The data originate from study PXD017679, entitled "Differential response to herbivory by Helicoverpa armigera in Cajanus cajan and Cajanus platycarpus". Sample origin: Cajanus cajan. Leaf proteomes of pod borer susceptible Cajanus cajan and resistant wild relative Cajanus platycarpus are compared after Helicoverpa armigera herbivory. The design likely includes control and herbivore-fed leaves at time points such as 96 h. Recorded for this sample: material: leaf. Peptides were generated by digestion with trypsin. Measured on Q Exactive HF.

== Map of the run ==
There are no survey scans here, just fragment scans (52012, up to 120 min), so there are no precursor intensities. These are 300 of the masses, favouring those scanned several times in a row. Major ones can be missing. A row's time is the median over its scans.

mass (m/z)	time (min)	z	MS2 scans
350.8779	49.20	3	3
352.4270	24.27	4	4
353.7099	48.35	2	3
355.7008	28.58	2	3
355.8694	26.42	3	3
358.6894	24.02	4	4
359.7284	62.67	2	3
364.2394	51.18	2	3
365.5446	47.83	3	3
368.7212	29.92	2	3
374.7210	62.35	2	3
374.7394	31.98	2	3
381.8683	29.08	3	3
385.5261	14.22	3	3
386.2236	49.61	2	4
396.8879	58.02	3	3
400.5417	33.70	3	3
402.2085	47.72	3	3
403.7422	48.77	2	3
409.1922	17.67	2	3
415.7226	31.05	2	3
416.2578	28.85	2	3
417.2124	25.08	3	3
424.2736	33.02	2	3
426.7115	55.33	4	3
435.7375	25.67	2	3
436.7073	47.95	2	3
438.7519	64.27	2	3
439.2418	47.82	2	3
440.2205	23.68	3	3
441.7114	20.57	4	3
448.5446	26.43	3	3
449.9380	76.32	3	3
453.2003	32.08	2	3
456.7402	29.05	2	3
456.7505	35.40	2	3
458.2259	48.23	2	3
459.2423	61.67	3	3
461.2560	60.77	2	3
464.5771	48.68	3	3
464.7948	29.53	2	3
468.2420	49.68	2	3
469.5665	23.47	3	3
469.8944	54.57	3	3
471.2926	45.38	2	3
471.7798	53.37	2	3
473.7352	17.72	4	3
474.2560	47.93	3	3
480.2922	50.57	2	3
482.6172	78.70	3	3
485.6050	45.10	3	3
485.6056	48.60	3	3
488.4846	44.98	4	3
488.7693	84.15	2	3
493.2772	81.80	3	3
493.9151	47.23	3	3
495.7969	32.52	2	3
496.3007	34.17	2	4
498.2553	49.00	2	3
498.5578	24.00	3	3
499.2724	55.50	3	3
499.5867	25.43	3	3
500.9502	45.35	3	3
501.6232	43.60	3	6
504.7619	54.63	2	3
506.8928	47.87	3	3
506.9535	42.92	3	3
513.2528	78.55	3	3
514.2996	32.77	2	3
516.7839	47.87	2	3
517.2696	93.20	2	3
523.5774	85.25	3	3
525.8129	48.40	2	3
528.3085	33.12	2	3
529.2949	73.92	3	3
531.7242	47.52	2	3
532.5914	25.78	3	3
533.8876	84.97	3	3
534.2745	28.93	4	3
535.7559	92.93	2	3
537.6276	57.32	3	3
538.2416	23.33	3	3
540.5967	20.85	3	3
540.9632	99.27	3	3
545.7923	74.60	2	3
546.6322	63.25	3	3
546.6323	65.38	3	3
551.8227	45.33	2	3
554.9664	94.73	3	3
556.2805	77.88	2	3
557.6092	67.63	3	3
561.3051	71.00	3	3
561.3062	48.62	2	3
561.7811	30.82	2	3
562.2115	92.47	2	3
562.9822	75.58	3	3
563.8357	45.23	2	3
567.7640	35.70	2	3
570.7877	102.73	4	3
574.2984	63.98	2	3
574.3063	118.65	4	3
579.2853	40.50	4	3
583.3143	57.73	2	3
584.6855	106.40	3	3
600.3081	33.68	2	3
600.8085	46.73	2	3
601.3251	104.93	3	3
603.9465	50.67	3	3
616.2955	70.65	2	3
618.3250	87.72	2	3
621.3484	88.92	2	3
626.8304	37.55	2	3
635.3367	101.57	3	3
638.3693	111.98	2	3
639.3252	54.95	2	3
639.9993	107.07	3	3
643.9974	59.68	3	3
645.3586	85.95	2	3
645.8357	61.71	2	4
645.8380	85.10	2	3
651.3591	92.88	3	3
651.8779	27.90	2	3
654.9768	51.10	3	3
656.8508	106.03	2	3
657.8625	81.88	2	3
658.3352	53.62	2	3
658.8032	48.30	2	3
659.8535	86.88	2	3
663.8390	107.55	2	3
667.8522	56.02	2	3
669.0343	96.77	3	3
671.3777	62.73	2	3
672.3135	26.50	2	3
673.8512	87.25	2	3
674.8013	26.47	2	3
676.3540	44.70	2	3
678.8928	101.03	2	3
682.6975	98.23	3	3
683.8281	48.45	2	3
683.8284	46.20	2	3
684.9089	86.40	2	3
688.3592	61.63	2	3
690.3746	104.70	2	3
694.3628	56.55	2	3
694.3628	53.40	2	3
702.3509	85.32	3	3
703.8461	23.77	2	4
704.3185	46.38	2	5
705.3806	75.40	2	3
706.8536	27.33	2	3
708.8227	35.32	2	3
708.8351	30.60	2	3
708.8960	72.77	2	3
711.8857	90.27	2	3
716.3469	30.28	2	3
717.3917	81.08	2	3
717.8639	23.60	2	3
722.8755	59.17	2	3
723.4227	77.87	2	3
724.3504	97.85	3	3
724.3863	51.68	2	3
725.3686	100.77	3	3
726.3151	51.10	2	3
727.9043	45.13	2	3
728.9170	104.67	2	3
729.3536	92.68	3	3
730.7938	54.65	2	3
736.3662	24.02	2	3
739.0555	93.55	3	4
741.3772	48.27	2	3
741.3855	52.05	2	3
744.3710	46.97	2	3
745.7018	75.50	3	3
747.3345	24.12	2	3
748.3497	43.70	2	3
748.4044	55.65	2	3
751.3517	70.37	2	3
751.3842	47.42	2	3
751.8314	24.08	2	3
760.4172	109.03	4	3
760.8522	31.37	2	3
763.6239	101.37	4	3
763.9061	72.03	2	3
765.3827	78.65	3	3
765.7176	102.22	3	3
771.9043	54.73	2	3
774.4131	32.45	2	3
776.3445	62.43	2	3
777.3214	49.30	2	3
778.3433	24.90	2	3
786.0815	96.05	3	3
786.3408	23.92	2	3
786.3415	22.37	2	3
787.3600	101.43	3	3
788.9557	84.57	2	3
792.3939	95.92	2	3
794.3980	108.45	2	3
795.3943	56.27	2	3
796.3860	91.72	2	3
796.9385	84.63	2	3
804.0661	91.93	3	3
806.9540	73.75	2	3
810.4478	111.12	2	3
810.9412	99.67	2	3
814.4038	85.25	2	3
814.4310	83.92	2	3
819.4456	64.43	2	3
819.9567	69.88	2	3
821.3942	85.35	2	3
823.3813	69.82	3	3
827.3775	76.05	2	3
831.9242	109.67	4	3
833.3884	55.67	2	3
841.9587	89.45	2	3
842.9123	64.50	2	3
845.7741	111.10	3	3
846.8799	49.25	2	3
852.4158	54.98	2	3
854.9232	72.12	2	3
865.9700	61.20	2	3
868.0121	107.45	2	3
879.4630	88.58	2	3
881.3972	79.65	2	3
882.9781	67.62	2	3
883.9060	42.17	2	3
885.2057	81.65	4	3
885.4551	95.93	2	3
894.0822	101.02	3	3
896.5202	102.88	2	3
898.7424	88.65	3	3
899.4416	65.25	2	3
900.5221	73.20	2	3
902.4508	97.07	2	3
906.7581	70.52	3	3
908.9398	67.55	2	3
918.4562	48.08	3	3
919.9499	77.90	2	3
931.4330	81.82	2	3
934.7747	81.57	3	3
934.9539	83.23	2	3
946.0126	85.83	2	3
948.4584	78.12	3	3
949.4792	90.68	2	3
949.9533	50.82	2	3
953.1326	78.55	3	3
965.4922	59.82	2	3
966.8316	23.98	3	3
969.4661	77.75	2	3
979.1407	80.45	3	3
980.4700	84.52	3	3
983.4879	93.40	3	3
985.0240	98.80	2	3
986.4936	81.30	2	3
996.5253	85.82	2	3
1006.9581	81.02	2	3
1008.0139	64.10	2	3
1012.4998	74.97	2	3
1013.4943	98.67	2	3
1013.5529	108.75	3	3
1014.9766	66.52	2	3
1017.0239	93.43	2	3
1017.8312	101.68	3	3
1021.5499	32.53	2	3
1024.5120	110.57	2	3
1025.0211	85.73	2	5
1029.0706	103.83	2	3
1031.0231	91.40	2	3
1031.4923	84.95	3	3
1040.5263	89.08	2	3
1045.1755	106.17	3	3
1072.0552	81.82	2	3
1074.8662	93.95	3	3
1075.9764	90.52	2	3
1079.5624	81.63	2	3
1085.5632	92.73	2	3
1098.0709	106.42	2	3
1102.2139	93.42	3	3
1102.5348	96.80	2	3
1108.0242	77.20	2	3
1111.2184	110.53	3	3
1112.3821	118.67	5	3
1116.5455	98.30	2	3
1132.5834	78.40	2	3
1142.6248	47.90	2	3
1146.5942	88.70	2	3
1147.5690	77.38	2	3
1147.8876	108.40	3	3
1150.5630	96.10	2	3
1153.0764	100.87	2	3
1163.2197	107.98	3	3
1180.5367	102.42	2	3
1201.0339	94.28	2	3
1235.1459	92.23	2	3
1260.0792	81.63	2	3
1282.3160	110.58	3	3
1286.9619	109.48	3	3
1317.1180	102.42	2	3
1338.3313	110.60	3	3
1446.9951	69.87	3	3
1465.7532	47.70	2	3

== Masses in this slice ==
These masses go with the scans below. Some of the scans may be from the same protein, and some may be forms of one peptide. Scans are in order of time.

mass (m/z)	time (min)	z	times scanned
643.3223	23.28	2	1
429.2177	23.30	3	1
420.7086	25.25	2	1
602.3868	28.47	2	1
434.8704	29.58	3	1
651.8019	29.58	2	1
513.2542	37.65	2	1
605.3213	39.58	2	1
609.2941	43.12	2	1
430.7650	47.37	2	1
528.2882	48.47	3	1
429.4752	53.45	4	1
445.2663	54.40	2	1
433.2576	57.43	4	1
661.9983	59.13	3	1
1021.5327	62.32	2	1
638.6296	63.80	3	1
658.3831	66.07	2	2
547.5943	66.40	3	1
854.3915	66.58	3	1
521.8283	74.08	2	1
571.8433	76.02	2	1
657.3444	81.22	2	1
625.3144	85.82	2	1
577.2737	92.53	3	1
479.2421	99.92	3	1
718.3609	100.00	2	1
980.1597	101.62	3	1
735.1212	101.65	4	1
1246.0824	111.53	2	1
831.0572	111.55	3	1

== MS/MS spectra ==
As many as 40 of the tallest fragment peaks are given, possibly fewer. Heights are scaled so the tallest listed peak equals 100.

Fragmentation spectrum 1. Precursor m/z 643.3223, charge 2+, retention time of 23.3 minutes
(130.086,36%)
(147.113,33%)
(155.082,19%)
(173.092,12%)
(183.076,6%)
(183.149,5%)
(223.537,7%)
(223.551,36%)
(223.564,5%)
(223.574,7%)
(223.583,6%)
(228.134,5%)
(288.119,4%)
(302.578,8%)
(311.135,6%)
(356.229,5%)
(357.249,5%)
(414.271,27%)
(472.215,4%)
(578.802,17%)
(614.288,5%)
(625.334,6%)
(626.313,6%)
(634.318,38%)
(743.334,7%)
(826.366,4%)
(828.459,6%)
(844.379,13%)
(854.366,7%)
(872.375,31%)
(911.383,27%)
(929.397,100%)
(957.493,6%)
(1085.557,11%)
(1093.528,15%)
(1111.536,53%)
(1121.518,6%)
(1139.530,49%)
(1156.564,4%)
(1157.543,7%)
Putative IDs:
1. EAQEREEGPLK - 99%
From: Phosphoinositide phospholipase C (KK1_020083, A0A151U975)
Interpreted peaks: 130.086 y1-NH3, 147.113 y1, 155.082 int GP, 173.092 a2, 183.076 b2-H2O, 311.135 b3-H2O, 357.249 y3, 414.271 y4, 472.215 int REEG, 578.802 y10++, 614.288 b5, 634.318 parent-H2O++, 743.334 b6, 828.459 y7, 844.379 a7, 854.366 b7-H2O, 872.375 b7, 911.383 b8-H2O, 929.397 b8, 957.493 y8, 1085.557 y9, 1111.536 a10, 1121.518 b10-H2O, 1139.530 b10

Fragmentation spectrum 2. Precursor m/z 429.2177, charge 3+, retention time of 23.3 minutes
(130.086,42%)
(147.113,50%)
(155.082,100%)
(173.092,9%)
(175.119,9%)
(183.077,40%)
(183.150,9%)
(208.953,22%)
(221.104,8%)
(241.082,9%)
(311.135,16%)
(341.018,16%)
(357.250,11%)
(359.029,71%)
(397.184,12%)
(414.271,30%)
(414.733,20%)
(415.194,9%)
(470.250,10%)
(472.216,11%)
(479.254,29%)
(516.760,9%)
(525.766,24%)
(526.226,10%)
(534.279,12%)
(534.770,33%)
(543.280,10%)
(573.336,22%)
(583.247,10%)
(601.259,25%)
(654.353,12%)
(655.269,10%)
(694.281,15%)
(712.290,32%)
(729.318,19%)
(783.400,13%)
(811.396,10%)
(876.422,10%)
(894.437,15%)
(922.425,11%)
The same neutral mass as scan 1, in a different charge state and at about the same time. The peaks in common include scan 1's y1, y3 and y4.
Putative IDs:
1. EAQEREEGPLK - 99%
From: Phosphoinositide phospholipase C (KK1_020083, A0A151U975)
Interpreted peaks: 130.086 y1-NH3, 147.113 y1, 173.092 a2, 183.077 b2-H2O, 311.135 b3-H2O, 357.250 y3, 397.184 int ERE-H2O, 414.271 y4, 414.733 y7++, 415.194 int ERE, 470.250 y8-H2O++, 472.216 int REEG, 479.254 y8++, 534.279 y9-H2O++, 534.770 y9-NH3++, 543.280 y9++, 654.353 y6-H2O

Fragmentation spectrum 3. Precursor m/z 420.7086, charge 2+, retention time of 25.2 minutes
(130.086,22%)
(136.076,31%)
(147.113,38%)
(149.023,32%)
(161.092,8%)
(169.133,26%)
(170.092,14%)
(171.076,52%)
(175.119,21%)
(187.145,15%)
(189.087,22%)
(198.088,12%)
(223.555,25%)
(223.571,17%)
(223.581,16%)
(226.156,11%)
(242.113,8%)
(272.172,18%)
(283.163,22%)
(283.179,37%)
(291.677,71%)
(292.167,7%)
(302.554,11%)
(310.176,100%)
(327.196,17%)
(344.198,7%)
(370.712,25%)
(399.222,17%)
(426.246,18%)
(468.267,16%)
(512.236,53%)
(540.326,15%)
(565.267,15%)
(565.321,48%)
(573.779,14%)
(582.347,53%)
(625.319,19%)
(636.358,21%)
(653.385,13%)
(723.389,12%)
Putative IDs:
1. GGTISDYK - 80%
From: Phosphoinositide phospholipase C (KK1_020083, A0A151U975), if the peptide is right
Interpreted peaks: 130.086 y1-NH3, 136.076 Imm-Y, 147.113 y1, 198.088 b3-H2O, 292.167 y2-H2O, 310.176 y2, 512.236 y4, 625.319 y5

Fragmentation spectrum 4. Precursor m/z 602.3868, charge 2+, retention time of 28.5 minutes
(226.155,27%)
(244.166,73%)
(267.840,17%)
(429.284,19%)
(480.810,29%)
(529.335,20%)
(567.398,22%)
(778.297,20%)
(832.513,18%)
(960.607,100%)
Putative IDs:
1. RLIAIHAGKPK - 99%
From: Phosphoinositide phospholipase C (KK1_020083, A0A151U975)
Interpreted peaks: 226.155 y2-H2O, 244.166 y2, 429.284 y4, 480.810 b9++, 529.335 b10++, 567.398 b5, 832.513 b8, 960.607 b9

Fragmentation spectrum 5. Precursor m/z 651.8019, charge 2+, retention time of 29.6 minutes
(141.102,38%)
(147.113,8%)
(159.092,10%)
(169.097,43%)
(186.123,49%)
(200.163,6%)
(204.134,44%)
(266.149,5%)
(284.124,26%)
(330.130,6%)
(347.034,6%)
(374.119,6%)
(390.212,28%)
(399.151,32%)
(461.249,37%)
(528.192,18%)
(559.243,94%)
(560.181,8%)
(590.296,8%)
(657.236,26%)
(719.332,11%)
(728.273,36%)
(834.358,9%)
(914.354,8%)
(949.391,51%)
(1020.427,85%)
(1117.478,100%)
Putative IDs:
1. GKPADDEEAWGK - 99%
From: Phosphoinositide phospholipase C (KK1_020083, A0A151U975)
Interpreted peaks: 147.113 y1, 159.092 Imm-W, 169.097 b2-NH3, 186.123 b2, 204.134 y2, 266.149 b3-NH3, 284.124 b6-NH3++, 330.130 int EEA, 374.119 int DEE, 390.212 y3, 399.151 int PADD, 461.249 y4, 528.192 int PADDE, 559.243 y10++, 590.296 y5, 657.236 int PADDEE, 719.332 y6, 834.358 y7, 949.391 y8, 1020.427 y9, 1117.478 y10

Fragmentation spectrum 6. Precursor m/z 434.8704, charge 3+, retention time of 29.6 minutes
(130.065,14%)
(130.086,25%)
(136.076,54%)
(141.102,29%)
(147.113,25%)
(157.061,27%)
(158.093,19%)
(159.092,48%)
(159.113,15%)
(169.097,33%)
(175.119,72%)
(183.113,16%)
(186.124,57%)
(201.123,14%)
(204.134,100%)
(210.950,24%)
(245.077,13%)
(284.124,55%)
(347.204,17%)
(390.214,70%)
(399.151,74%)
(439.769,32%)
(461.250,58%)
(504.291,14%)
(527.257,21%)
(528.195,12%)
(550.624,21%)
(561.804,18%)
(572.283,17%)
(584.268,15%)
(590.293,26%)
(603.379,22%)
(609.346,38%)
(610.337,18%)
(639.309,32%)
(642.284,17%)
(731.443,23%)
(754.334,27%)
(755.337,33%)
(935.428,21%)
The same neutral mass as scan 5, at another charge and at about the same time. The peaks in common include scan 5's b2, y1, y2, y3, y4 and y5.
Putative IDs:
1. GKPADDEEAWGK - 99%
From: Phosphoinositide phospholipase C (KK1_020083, A0A151U975)
Interpreted peaks: 130.086 y1-NH3, 147.113 y1, 159.092 Imm-W, 169.097 b2-NH3, 186.124 b2, 204.134 y2, 245.077 int DE, 284.124 b6-NH3++, 390.214 y3, 399.151 int PADD, 461.250 y4, 528.195 int PADDE, 572.283 y5-H2O, 584.268 b6, 590.293 y5

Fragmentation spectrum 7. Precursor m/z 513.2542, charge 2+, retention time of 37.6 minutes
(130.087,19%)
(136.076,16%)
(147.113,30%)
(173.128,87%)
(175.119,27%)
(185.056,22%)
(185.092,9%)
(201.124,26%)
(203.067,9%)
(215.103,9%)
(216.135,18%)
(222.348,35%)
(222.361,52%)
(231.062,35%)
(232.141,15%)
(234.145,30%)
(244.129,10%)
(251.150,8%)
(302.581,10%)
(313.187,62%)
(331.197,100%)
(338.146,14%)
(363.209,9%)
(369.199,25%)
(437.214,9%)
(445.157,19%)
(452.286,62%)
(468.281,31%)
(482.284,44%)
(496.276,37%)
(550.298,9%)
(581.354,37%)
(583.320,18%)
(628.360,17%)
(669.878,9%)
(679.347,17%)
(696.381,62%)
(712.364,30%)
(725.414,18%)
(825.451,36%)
Putative IDs:
1. DDVDVLHGR - 99%
From: Phosphoinositide phospholipase C (KK1_020083, A0A151U975)
Interpreted peaks: 175.119 y1, 203.067 a2, 231.062 b2, 232.141 y2, 369.199 y3, 445.157 b4, 482.284 y4, 581.354 y5, 679.347 y6-NH3, 696.381 y6

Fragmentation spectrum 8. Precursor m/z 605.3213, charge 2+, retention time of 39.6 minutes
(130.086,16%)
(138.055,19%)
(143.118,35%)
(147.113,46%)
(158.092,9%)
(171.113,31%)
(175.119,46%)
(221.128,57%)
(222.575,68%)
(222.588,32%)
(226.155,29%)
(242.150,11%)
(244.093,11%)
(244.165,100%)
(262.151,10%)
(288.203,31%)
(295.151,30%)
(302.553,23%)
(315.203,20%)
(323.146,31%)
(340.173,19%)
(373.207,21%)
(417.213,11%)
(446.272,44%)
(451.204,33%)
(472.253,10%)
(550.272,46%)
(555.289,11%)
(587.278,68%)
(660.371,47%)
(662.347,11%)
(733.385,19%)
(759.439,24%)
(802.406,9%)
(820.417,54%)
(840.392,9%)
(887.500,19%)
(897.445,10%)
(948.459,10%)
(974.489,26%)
Putative IDs:
1. GAGHQVPTFAPK - 99%
From: Carboxypeptidase (KK1_039010, A0A151RAS1)
Interpreted peaks: 130.086 y1-NH3, 147.113 y1, 158.092 a3, 226.155 y2-H2O, 244.165 y2, 295.151 a4, 315.203 y3, 323.146 b4, 417.213 int PTFA, 451.204 b5, 550.272 b6, 660.371 y6, 759.439 y7, 887.500 y8

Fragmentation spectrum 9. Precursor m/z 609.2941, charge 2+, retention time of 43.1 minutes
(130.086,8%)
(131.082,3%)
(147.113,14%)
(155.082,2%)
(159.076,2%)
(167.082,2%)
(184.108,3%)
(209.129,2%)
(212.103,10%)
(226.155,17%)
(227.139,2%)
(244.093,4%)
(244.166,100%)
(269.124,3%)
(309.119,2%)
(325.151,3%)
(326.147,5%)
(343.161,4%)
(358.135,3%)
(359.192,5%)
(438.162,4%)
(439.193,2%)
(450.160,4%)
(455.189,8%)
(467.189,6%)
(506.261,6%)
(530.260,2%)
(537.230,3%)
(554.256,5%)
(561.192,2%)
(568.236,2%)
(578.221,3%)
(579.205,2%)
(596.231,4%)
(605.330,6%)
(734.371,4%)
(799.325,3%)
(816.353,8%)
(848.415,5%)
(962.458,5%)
Putative IDs:
1. TGPNNEVFDPK - 99%
From: Phosphoinositide phospholipase C (KK1_020083, A0A151U975)
Interpreted peaks: 130.086 y1-NH3, 131.082 a2, 147.113 y1, 155.082 int GP, 159.076 b2, 184.108 int PN-CO, 212.103 int PN, 226.155 y2-H2O, 227.139 y2-NH3, 244.093 int NE, 244.166 y2, 269.124 int GPN, 325.151 int NEV-H2O, 326.147 int PNN, 343.161 int NEV, 358.135 int NNE, 359.192 y3, 455.189 int PNNE, 467.189 b5-NH3, 506.261 y4, 530.260 y9++, 554.256 int PNNEV, 596.231 b6-NH3, 605.330 y5, 734.371 y6, 848.415 y7, 962.458 y8

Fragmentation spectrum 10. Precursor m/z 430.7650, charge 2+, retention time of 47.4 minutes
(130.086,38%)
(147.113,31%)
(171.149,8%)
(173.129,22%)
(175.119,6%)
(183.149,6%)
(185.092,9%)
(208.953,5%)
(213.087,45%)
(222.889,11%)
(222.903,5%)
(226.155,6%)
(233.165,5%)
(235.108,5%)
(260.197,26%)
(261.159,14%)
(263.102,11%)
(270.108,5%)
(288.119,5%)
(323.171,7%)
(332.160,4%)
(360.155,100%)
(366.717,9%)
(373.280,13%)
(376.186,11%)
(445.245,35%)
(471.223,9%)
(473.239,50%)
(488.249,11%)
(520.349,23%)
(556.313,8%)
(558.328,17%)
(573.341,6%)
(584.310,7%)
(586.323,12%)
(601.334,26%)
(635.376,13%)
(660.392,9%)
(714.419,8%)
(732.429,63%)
Putative IDs:
1. KPDFLLK - 99%
From: Phosphoinositide phospholipase C (KK1_020083, A0A151U975)
Interpreted peaks: 130.086 y1-NH3, 147.113 y1, 185.092 int PD-CO, 213.087 int PD, 226.155 b2, 233.165 int FL-CO, 235.108 int DF-CO, 260.197 y2, 261.159 int FL, 263.102 int DF, 323.171 b3-H2O, 360.155 int PDF, 366.717 y6++, 373.280 y3, 376.186 int DFL, 471.223 b4-NH3, 473.239 int PDFL, 488.249 b4, 520.349 y4, 573.341 a5, 584.310 b5-NH3, 586.323 int PDFLL, 601.334 b5, 635.376 y5, 714.419 b6, 732.429 y6

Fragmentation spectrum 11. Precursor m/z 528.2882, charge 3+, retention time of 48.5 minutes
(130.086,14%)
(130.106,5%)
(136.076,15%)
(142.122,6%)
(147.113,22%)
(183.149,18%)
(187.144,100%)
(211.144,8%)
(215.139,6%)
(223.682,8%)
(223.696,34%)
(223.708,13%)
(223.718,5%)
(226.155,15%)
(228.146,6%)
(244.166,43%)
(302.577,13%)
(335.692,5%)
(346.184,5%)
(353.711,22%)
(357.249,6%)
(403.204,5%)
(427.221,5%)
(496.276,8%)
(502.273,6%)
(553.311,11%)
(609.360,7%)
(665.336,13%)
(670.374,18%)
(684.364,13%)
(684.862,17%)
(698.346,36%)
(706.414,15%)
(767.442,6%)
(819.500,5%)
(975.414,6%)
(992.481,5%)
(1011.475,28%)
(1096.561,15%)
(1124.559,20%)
Putative IDs: unassigned

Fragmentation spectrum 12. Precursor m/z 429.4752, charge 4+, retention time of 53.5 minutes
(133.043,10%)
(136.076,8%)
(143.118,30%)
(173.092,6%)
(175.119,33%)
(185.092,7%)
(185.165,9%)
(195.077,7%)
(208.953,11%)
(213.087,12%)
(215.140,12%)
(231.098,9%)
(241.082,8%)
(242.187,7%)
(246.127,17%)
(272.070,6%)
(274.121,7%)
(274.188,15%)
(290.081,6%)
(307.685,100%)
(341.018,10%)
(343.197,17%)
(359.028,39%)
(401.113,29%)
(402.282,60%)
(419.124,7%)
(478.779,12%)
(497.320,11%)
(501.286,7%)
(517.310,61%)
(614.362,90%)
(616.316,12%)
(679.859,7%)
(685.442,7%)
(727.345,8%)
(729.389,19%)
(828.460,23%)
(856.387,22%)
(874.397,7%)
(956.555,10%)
Putative IDs:
1. GGLEEC(cam)LKVDPDKVR - 99%
From: Phosphoinositide phospholipase C (KK1_020083, A0A151U975)
Interpreted peaks: 133.043 Imm-C(cam), 175.119 y1, 185.092 int DP-CO, 213.087 int DP, 242.187 int LK, 246.127 int C(cam)L-CO, 272.070 int EC(cam)-H2O, 274.121 int C(cam)L, 274.188 y2, 290.081 int EC(cam), 307.685 y5++, 343.197 int KVD, 401.113 int EEC(cam)-H2O, 402.282 y3, 419.124 int EEC(cam), 478.779 y8++, 501.286 int C(cam)LKV, 517.310 y4, 614.362 y5, 679.859 y11++, 729.389 y6, 828.460 y7, 956.555 y8

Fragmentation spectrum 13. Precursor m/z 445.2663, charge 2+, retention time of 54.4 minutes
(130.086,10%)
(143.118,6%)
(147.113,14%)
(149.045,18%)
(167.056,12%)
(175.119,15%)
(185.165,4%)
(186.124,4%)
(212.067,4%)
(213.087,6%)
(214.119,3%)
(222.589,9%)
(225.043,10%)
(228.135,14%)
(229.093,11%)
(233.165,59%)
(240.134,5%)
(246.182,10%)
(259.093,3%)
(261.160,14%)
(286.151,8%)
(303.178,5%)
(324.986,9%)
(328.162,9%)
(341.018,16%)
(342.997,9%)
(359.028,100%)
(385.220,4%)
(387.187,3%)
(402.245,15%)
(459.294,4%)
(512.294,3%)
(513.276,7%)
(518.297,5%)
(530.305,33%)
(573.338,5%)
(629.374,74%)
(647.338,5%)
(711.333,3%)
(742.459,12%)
Putative IDs:
1. FLVQVQR - 99%
From: a variant or close relative of Phosphoinositide phospholipase C (KK1_020083, A0A151U975)
Interpreted peaks: 175.119 y1, 228.135 int VQ, 233.165 a2, 261.160 b2, 286.151 y2-NH3, 303.178 y2, 385.220 y3-NH3, 402.245 y3, 512.294 y4-H2O, 513.276 y4-NH3, 530.305 y4, 629.374 y5, 742.459 y6
Likely also present: FIKEEINNVVK, 3+, precursor 444.92. Ions: 147.113 y1, 246.182 y2, 459.294 y4, 518.297 b4, 573.338 y5, 647.338 b5

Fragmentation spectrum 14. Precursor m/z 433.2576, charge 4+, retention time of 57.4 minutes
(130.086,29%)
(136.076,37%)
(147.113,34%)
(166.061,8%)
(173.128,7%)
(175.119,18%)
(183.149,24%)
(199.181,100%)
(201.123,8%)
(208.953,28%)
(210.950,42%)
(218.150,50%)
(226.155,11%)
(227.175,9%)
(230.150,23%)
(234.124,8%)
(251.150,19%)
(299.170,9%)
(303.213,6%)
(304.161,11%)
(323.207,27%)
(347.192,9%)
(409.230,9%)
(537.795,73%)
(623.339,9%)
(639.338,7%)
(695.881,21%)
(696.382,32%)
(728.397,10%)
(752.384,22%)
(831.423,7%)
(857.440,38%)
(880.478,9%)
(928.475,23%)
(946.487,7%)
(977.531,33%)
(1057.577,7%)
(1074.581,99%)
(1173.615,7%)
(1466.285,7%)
Putative IDs:
1. IIISTKPPKEYLEAK - 99%
From: Phosphoinositide phospholipase C (KK1_020083, A0A151U975)
Interpreted peaks: 130.086 y1-NH3, 136.076 Imm-Y, 147.113 y1, 199.181 a2, 201.123 y2-NH3, 218.150 y2, 226.155 int KP, 227.175 b2, 230.150 int TK, 323.207 int KPP, 347.192 y3, 537.795 y9++, 623.339 y5, 695.881 y12++, 696.382 y12++ isotope, 728.397 int PPKEYL, 752.384 y6, 880.478 y7, 977.531 y8, 1074.581 y9

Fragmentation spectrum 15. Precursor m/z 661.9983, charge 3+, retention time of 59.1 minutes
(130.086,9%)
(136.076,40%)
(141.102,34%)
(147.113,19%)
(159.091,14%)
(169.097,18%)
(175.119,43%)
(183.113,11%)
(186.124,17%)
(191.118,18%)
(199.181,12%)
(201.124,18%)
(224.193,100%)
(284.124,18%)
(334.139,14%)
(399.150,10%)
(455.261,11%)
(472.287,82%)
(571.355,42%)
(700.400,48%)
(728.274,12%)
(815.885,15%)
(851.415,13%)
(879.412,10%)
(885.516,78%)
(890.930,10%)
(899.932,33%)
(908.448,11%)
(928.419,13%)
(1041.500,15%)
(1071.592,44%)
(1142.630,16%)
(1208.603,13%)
Relative to scan 6, this peptide measures about 681.38 Da heavier. Recurring here: scan 6's b2. Moved by the same mass: that scan's y2 to 885.516 (y8 here), y3 to 1071.592 (y9 here), y4 to 1142.630 (y10 here).
Putative IDs:
1. GKPADDEEAWGKEVPSLR - 99%
From: Phosphoinositide phospholipase C (KK1_020083, A0A151U975)
Interpreted peaks: 159.091 Imm-W, 169.097 b2-NH3, 175.119 y1, 183.113 int SL-H2O, 186.124 b2, 201.124 int SL, 284.124 b6-NH3++, 399.150 int PADD, 455.261 y4-NH3, 472.287 y4, 571.355 y5, 700.400 y6, 815.885 y14++, 851.415 y15++, 885.516 y8, 890.930 y16-H2O++, 899.932 y16++, 1071.592 y9, 1142.630 y10

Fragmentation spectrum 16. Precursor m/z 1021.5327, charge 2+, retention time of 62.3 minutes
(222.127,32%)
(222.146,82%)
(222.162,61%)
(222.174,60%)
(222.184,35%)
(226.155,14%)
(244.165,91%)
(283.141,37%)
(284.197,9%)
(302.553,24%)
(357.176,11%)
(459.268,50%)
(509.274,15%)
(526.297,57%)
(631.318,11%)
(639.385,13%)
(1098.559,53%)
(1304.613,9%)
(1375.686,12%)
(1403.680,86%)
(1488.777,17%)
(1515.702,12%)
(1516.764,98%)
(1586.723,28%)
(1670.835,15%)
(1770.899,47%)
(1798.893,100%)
Putative IDs:
1. VLAEQEADRVYELPGQPK - 90%
From: Carboxypeptidase (KK1_039010, A0A151RAS1)
Interpreted peaks: 226.155 y2-H2O, 244.165 y2, 283.141 int PGQ, 284.197 b3, 509.274 y5-NH3, 526.297 y5, 639.385 y6, 1375.686 a12, 1403.680 b12, 1488.777 a13, 1516.764 b13, 1670.835 b15, 1770.899 a16, 1798.893 b16

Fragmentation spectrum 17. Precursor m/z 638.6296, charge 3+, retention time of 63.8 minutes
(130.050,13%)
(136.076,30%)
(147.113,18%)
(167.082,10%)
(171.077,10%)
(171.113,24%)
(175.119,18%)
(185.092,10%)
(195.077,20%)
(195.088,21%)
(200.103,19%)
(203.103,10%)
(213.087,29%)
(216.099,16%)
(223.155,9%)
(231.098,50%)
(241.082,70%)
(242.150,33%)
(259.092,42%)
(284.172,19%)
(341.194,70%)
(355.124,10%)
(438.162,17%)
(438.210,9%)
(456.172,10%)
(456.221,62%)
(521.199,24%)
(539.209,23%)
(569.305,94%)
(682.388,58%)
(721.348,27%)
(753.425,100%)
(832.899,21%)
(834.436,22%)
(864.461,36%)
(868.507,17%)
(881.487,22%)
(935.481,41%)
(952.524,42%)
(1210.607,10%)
Putative IDs:
1. EENTTEEEAQAIIDGHK - 99%
From: Phosphoinositide phospholipase C (KK1_020083, A0A151U975)
Interpreted peaks: 147.113 y1, 185.092 int TT-H2O, 195.088 int GH, 200.103 int AQ, 203.103 int TT, 216.099 int NT, 231.098 a2, 241.082 b2-H2O, 259.092 b2, 284.172 y2, 341.194 y3, 355.124 b3-H2O, 438.210 y4-H2O, 456.172 b4-H2O, 456.221 y4, 569.305 y5, 682.388 y6, 753.425 y7, 864.461 y8-NH3, 881.487 y8, 952.524 y9, 1210.607 y11

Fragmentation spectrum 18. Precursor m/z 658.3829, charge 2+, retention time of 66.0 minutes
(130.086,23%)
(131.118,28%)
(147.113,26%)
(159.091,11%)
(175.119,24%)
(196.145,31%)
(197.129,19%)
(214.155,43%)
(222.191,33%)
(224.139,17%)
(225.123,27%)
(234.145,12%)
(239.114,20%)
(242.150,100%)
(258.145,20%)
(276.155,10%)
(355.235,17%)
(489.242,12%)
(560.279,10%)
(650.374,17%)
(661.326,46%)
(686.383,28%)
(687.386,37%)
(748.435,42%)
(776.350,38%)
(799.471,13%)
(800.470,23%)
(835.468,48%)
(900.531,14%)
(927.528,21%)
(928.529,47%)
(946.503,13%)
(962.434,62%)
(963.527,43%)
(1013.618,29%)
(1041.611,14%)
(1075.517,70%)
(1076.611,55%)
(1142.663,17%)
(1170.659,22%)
Putative IDs:
1. RLSLSELQLEK - 90%
From: Phosphoinositide phospholipase C (KK1_020083, A0A151U975)
Interpreted peaks: 130.086 y1-NH3, 147.113 y1, 258.145 y2-H2O, 276.155 y2, 686.383 b6, 799.471 b7, 927.528 b8

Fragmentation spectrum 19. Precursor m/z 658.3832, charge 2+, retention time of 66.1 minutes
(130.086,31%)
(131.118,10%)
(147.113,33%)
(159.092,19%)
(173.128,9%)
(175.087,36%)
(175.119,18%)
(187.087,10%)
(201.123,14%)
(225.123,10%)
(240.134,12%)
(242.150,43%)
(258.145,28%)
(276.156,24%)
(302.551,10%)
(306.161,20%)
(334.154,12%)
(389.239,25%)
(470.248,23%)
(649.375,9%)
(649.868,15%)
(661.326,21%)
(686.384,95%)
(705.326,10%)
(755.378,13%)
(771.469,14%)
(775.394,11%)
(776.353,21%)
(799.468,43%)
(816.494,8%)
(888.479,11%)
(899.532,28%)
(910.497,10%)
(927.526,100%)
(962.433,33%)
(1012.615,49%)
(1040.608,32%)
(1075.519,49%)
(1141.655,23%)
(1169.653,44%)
The same precursor as scan 18 and at about the same time. The peaks in common include scan 18's b6, b7, b8, y1 and y2.
Putative IDs:
1. RLSLSELQLEK - 99%
From: Phosphoinositide phospholipase C (KK1_020083, A0A151U975)
Interpreted peaks: 130.086 y1-NH3, 147.113 y1, 173.128 int LS-CO, 201.123 int LS, 242.150 int LQ, 258.145 y2-H2O, 276.156 y2, 389.239 y3, 649.375 parent-H2O++, 649.868 parent-NH3++, 686.384 b6, 771.469 a7, 799.468 b7, 899.532 a8, 910.497 b8-NH3, 927.526 b8, 1012.615 a9, 1040.608 b9, 1141.655 y10-H2O, 1169.653 b10

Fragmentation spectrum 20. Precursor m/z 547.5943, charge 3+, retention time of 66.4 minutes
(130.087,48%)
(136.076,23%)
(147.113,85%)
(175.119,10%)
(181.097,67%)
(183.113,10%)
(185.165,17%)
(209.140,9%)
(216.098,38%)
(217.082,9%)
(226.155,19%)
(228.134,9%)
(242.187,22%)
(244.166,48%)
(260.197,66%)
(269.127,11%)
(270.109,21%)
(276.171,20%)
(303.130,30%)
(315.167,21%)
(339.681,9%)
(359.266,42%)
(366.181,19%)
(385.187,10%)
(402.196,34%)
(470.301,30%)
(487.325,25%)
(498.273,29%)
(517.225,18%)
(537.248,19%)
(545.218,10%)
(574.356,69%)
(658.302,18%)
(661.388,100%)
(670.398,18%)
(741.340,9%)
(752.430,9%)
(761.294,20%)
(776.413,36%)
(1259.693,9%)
Putative IDs: unknown

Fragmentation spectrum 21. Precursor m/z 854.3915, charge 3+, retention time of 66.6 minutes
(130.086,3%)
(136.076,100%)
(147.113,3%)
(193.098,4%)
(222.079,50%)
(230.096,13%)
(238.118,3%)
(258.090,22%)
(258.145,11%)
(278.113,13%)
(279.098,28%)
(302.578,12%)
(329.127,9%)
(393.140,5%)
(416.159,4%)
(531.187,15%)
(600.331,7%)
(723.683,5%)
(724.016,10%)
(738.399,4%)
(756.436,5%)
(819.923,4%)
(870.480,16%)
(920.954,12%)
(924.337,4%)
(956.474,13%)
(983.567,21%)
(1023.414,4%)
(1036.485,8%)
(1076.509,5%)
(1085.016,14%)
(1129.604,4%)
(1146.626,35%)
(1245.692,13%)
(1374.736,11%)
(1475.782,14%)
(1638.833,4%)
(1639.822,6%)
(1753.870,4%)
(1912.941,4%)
Putative IDs:
1. GGYDPC(cam)ASDYTEVYLNRPEVQK - 99%
From: Carboxypeptidase (KK1_039010, A0A151RAS1)
Interpreted peaks: 130.086 y1-NH3, 136.076 Imm-Y, 147.113 y1, 230.096 int PC(cam)-CO, 258.090 int PC(cam), 258.145 y2-NH3, 278.113 b3, 279.098 int YD, 329.127 int PC(cam)A, 393.140 b4, 416.159 int PC(cam)AS, 531.187 int PC(cam)ASD, 600.331 y5, 738.399 y12++, 756.436 y6, 819.923 y13++, 870.480 y7, 920.954 y15++, 956.474 y16++, 983.567 y8, 1036.485 y17++, 1076.509 y18-NH3++, 1085.016 y18++, 1129.604 y9-NH3, 1146.626 y9, 1245.692 y10, 1374.736 y11, 1475.782 y12, 1638.833 y13, 1639.822 y13 isotope, 1753.870 y14

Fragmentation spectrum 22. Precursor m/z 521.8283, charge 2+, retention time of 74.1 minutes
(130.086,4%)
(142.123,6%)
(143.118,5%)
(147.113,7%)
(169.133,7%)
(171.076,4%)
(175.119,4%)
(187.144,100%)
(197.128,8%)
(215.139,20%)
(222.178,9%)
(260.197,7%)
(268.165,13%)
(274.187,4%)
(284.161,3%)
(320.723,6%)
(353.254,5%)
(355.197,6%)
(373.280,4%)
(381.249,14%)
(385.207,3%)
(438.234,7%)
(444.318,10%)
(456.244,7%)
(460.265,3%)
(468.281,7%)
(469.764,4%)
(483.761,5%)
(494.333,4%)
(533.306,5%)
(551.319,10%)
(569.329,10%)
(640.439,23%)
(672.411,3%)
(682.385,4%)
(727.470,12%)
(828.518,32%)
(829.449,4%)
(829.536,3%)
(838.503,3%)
Putative IDs:
1. TLTSPVALIK - 99%
From: Phosphoinositide phospholipase C (KK1_020083, A0A151U975)
Interpreted peaks: 130.086 y1-NH3, 147.113 y1, 187.144 a2, 197.128 b2-H2O, 215.139 b2, 260.197 y2, 268.165 int PVA, 284.161 int SPV, 320.723 y6++, 355.197 int SPVA, 373.280 y3, 381.249 int PVAL, 385.207 b4-H2O, 444.318 y4, 494.333 int PVALI, 640.439 y6, 727.470 y7, 828.518 y8

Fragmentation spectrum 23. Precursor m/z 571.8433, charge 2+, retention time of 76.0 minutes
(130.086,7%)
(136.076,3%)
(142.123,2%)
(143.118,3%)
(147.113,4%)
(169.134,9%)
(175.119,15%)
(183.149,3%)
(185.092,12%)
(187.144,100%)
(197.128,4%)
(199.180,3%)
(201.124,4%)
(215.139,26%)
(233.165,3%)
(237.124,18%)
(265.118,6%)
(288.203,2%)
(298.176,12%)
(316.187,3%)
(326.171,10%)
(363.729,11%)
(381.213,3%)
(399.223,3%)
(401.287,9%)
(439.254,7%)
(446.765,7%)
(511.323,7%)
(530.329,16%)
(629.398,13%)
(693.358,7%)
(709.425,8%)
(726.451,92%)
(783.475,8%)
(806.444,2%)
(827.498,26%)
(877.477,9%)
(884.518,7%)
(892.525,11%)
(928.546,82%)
Putative IDs:
1. TLTTPVELIR - 99%
From: a variant or close relative of Phosphoinositide phospholipase C (KK1_020083, A0A151U975)
Interpreted peaks: 175.119 y1, 187.144 a2, 197.128 b2-H2O, 215.139 b2, 288.203 y2, 298.176 b3-H2O, 316.187 b3, 326.171 int PVE, 363.729 y6++, 399.223 b4-H2O, 401.287 y3, 439.254 int PVEL, 530.329 y4, 629.398 y5, 709.425 y6-NH3, 726.451 y6, 827.498 y7, 928.546 y8

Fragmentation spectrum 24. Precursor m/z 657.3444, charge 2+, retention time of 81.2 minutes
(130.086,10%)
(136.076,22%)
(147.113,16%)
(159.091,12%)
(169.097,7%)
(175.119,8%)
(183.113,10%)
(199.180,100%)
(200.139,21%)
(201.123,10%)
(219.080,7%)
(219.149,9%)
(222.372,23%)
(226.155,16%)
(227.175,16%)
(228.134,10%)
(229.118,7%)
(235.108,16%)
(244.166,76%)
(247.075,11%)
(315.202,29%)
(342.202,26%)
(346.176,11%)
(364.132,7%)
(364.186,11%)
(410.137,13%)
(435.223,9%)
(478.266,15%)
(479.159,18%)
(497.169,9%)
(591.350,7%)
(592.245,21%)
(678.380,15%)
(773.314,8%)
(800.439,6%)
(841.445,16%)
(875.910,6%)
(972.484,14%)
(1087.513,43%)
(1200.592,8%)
Putative IDs:
1. IIDMYSLYAPK - 99%
From: Carboxypeptidase (KK1_039010, A0A151RAS1)
Interpreted peaks: 130.086 y1-NH3, 136.076 Imm-Y, 147.113 y1, 169.097 int AP, 183.113 int SL-H2O, 199.180 a2, 201.123 int SL, 219.080 int DM-CO, 226.155 y2-H2O, 227.175 b2, 229.118 int ID, 235.108 int YA, 244.166 y2, 247.075 int DM, 315.202 y3, 342.202 b3, 346.176 int YSL-H2O, 364.186 int YSL, 410.137 int DMY, 435.223 int SLYA, 478.266 y4, 497.169 int DMYS, 591.350 y5, 678.380 y6, 841.445 y7, 972.484 y8, 1087.513 y9, 1200.592 y10

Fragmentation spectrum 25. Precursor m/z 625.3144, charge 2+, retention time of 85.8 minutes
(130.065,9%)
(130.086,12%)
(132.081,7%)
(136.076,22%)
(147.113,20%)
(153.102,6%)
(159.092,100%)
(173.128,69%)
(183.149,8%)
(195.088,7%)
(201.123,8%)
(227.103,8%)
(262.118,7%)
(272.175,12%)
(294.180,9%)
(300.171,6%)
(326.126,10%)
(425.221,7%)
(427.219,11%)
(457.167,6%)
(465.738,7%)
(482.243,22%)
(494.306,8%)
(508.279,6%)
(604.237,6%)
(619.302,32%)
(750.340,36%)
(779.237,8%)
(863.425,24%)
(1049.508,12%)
Putative IDs:
1. SLWLMHGMFK - 99%
From: Phosphoinositide phospholipase C (KK1_020083, A0A151U975)
Interpreted peaks: 130.086 y1-NH3, 147.113 y1, 159.092 Imm-W, 173.128 a2, 195.088 int HG, 201.123 b2, 272.175 int LW-CO, 294.180 y2, 300.171 int LW, 326.126 int MHG, 425.221 y3, 457.167 int MHGM, 482.243 y4, 619.302 y5, 750.340 y6, 863.425 y7, 1049.508 y8

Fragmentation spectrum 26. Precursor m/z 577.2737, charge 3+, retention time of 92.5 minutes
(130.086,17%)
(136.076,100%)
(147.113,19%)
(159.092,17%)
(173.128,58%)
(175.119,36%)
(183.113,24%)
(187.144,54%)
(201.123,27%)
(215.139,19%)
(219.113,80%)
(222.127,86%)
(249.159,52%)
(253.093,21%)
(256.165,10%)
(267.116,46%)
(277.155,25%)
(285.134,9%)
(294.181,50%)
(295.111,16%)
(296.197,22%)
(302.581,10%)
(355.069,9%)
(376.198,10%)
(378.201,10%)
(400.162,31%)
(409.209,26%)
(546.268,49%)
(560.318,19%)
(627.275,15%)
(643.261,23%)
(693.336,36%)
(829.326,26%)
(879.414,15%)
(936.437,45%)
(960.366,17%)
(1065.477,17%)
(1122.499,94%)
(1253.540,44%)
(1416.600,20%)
Putative IDs:
1. VTIYMGEGWFHDFK - 99%
From: Phosphoinositide phospholipase C (KK1_020083, A0A151U975)
Interpreted peaks: 130.086 y1-NH3, 136.076 Imm-Y, 147.113 y1, 159.092 Imm-W, 173.128 a2, 183.113 b2-H2O, 187.144 int TI-CO, 201.123 b2, 215.139 int TI, 253.093 int HD, 267.116 int YM-CO, 277.155 y2-NH3, 285.134 int FH, 294.181 y2, 295.111 int YM, 296.197 b3-H2O, 378.201 int TIY, 400.162 int FHD, 409.209 y3, 546.268 y4, 627.275 y10++, 693.336 y5, 879.414 y6, 936.437 y7, 1065.477 y8, 1122.499 y9, 1253.540 y10, 1416.600 y11

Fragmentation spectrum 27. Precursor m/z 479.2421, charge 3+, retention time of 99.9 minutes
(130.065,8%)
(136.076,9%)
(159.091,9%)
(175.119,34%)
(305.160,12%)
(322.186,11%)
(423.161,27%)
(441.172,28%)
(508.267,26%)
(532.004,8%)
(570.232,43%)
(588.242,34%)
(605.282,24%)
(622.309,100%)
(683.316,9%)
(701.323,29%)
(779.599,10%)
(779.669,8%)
Putative IDs:
1. DSHTFLINWFR - 99%
From: Carboxypeptidase (KK1_039010, A0A151RAS1)
Interpreted peaks: 159.091 Imm-W, 175.119 y1, 305.160 y2-NH3, 322.186 y2, 423.161 b4-H2O, 441.172 b4, 508.267 y3, 570.232 b5-H2O, 588.242 b5, 605.282 y4-NH3, 622.309 y4, 683.316 b6-H2O, 701.323 b6

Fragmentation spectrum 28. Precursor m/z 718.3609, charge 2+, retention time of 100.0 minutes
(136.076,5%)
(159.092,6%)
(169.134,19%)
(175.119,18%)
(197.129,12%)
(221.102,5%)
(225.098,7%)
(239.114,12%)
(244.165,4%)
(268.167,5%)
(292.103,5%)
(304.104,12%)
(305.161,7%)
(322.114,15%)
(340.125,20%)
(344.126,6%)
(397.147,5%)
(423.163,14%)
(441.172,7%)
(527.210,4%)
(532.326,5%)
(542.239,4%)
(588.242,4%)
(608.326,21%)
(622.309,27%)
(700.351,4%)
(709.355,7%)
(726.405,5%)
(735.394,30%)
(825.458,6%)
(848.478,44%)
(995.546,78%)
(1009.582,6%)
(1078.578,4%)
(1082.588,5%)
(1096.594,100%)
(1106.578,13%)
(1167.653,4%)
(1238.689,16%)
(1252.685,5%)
Same neutral mass as scan 27, in a different charge state and at about the same time. Shared peaks include that scan's b4, b5, y1 and y4.
Putative IDs:
1. DSHTFLINWFR - 99%
From: Carboxypeptidase (KK1_039010, A0A151RAS1)
Interpreted peaks: 159.092 Imm-W, 175.119 y1, 221.102 int HT-H2O, 225.098 int SH, 239.114 int HT, 305.161 y2-NH3, 322.114 b3-H2O, 340.125 b3, 423.163 b4-H2O, 441.172 b4, 588.242 b5, 608.326 y9-H2O++, 622.309 y4, 709.355 parent-H2O++, 735.394 y5, 848.478 y6, 995.546 y7, 1078.578 y8-H2O, 1096.594 y8

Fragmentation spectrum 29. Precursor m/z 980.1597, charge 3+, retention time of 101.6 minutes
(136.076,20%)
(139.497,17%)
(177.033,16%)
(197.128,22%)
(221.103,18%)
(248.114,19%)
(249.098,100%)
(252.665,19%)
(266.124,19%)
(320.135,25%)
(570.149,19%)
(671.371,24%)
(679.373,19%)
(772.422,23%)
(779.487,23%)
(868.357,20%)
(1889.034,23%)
Putative IDs:
1. QHAFDASEYPVVITLEDHLTPDLQAK isolated at M+1 - 60%
From: Phosphoinositide phospholipase C (KK1_020083, A0A151U975), if the peptide is right
Interpreted peaks: 136.076 Imm-Y, 197.128 int PV, 248.114 b2-H2O, 249.098 b2-NH3, 266.124 b2, 320.135 b3-NH3, 671.371 y6, 772.422 y7, 868.357 b8-H2O, 1889.034 y17

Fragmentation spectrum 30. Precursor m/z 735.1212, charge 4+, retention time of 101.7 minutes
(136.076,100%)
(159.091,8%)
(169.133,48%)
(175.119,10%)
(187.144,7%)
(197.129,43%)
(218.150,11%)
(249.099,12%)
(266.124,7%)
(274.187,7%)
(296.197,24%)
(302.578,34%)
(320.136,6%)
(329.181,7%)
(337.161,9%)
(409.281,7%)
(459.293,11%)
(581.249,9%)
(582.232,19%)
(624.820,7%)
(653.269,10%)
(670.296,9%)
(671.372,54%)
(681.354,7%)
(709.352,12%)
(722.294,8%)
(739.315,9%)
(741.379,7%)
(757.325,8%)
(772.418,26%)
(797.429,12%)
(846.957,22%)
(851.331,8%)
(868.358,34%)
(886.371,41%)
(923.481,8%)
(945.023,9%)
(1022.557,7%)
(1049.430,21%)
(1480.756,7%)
Putative IDs:
1. QHAFDASEYPVVITLEDHLTPDLQAK - 99%
From: Phosphoinositide phospholipase C (KK1_020083, A0A151U975)
Interpreted peaks: 136.076 Imm-Y, 169.133 int PV-CO, 197.129 int PV, 218.150 y2, 249.099 b2-NH3, 266.124 b2, 296.197 int PVV, 320.136 b3-NH3, 329.181 y3-NH3, 337.161 b3, 409.281 int PVVI, 459.293 y4, 581.249 b5-H2O, 582.232 b5-NH3, 624.820 y11-H2O++, 653.269 b6-NH3, 670.296 b6, 671.372 y6, 681.354 y12-H2O++, 739.315 b7-H2O, 757.325 b7, 772.418 y7, 797.429 y14++, 846.957 y15++, 868.358 b8-H2O, 886.371 b8, 945.023 y17++, 1022.557 y9, 1049.430 b9, 1480.756 y13

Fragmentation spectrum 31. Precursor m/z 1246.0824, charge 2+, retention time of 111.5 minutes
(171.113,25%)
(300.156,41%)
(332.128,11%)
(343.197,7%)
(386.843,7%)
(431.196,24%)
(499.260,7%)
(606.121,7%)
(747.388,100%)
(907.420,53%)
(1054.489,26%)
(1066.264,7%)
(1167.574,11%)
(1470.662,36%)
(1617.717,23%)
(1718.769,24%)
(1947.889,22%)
Putative IDs:
1. VAEMITQTFGDMLFC(cam)PSSESLK - 99%
From: Phosphoinositide phospholipase C (KK1_020083, A0A151U975)
Interpreted peaks: 171.113 b2, 300.156 b3, 332.128 int AEM, 343.197 int ITQ, 431.196 b4, 747.388 y7, 907.420 y8, 1054.489 y9, 1167.574 y10, 1470.662 y13, 1617.717 y14, 1718.769 y15, 1947.889 y17

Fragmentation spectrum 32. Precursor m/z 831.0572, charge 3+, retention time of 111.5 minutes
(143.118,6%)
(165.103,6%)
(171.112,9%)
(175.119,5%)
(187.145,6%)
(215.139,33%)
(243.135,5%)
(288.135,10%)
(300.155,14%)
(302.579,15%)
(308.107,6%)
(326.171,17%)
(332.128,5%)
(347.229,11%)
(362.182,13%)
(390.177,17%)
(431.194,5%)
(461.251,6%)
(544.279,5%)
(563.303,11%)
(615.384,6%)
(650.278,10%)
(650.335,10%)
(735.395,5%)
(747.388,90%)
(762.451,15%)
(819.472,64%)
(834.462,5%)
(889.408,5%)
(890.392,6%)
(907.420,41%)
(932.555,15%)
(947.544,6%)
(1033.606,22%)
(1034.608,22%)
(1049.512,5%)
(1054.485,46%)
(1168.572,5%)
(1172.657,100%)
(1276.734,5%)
The same neutral mass as scan 31, in a different charge state and at about the same time. Recurring here: that scan's b2, b3, b4, y7, y8 and y9.
Putative IDs:
1. VAEMITQTFGDMLFC(cam)PSSESLK - 90%
From: Phosphoinositide phospholipase C (KK1_020083, A0A151U975)
Interpreted peaks: 143.118 a2, 171.112 b2, 300.155 b3, 332.128 int AEM, 347.229 y3, 431.194 b4, 544.279 b5, 563.303 y5, 650.335 y6, 747.388 y7, 889.408 y8-H2O, 890.392 y8-NH3, 907.420 y8, 1054.485 y9

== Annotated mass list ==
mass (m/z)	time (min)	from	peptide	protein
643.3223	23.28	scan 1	EAQEREEGPLK	Phosphoinositide phospholipase C (A0A151U975)
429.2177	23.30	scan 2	EAQEREEGPLK	Phosphoinositide phospholipase C (A0A151U975)
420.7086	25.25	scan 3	GGTISDYK (uncertain)	Phosphoinositide phospholipase C (A0A151U975), if the peptide is right
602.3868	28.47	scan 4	RLIAIHAGKPK	Phosphoinositide phospholipase C (A0A151U975)
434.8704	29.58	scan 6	GKPADDEEAWGK	Phosphoinositide phospholipase C (A0A151U975)
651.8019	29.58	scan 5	GKPADDEEAWGK	Phosphoinositide phospholipase C (A0A151U975)
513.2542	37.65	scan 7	DDVDVLHGR	Phosphoinositide phospholipase C (A0A151U975)
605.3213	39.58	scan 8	GAGHQVPTFAPK	Carboxypeptidase (A0A151RAS1)
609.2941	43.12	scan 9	TGPNNEVFDPK	Phosphoinositide phospholipase C (A0A151U975)
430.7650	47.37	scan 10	KPDFLLK	Phosphoinositide phospholipase C (A0A151U975)
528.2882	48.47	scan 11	unassigned	-
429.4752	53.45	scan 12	GGLEEC(cam)LKVDPDKVR	Phosphoinositide phospholipase C (A0A151U975)
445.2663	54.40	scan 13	FLVQVQR	a variant or close relative of Phosphoinositide phospholipase C (A0A151U975)
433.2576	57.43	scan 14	IIISTKPPKEYLEAK	Phosphoinositide phospholipase C (A0A151U975)
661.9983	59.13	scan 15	GKPADDEEAWGKEVPSLR	Phosphoinositide phospholipase C (A0A151U975)
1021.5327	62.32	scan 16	VLAEQEADRVYELPGQPK	Carboxypeptidase (A0A151RAS1)
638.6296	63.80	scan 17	EENTTEEEAQAIIDGHK	Phosphoinositide phospholipase C (A0A151U975)
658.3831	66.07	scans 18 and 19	RLSLSELQLEK	Phosphoinositide phospholipase C (A0A151U975)
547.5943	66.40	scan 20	unassigned	-
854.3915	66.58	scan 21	GGYDPC(cam)ASDYTEVYLNRPEVQK	Carboxypeptidase (A0A151RAS1)
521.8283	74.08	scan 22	TLTSPVALIK	Phosphoinositide phospholipase C (A0A151U975)
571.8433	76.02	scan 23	TLTTPVELIR	a variant or close relative of Phosphoinositide phospholipase C (A0A151U975)
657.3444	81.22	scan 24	IIDMYSLYAPK	Carboxypeptidase (A0A151RAS1)
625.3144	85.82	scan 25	SLWLMHGMFK	Phosphoinositide phospholipase C (A0A151U975)
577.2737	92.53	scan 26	VTIYMGEGWFHDFK	Phosphoinositide phospholipase C (A0A151U975)
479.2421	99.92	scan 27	DSHTFLINWFR	Carboxypeptidase (A0A151RAS1)
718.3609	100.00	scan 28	DSHTFLINWFR	Carboxypeptidase (A0A151RAS1)
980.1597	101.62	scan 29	QHAFDASEYPVVITLEDHLTPDLQAK isolated at M+1 (uncertain)	Phosphoinositide phospholipase C (A0A151U975), if the peptide is right
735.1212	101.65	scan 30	QHAFDASEYPVVITLEDHLTPDLQAK	Phosphoinositide phospholipase C (A0A151U975)
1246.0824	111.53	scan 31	VAEMITQTFGDMLFC(cam)PSSESLK	Phosphoinositide phospholipase C (A0A151U975)
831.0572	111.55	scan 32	VAEMITQTFGDMLFC(cam)PSSESLK	Phosphoinositide phospholipase C (A0A151U975)

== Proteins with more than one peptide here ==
- Scans 1, 2, 4, 5, 6, 7, 9, 10, 12, 13, 14, 15, 17, 18, 19, 22, 23, 25, 26, 30, 31 and 32: 18 peptides of Phosphoinositide phospholipase C (KK1_020083, A0A151U975) or of its close relatives. Scans 3 and 29 may belong here too.
- Scans 8, 16, 21, 24, 27 and 28: 5 peptides of Carboxypeptidase (KK1_039010, A0A151RAS1). These scans cover residues 33-50, 164-174, 283-293, 328-349 and 450-461 of its 984 residues.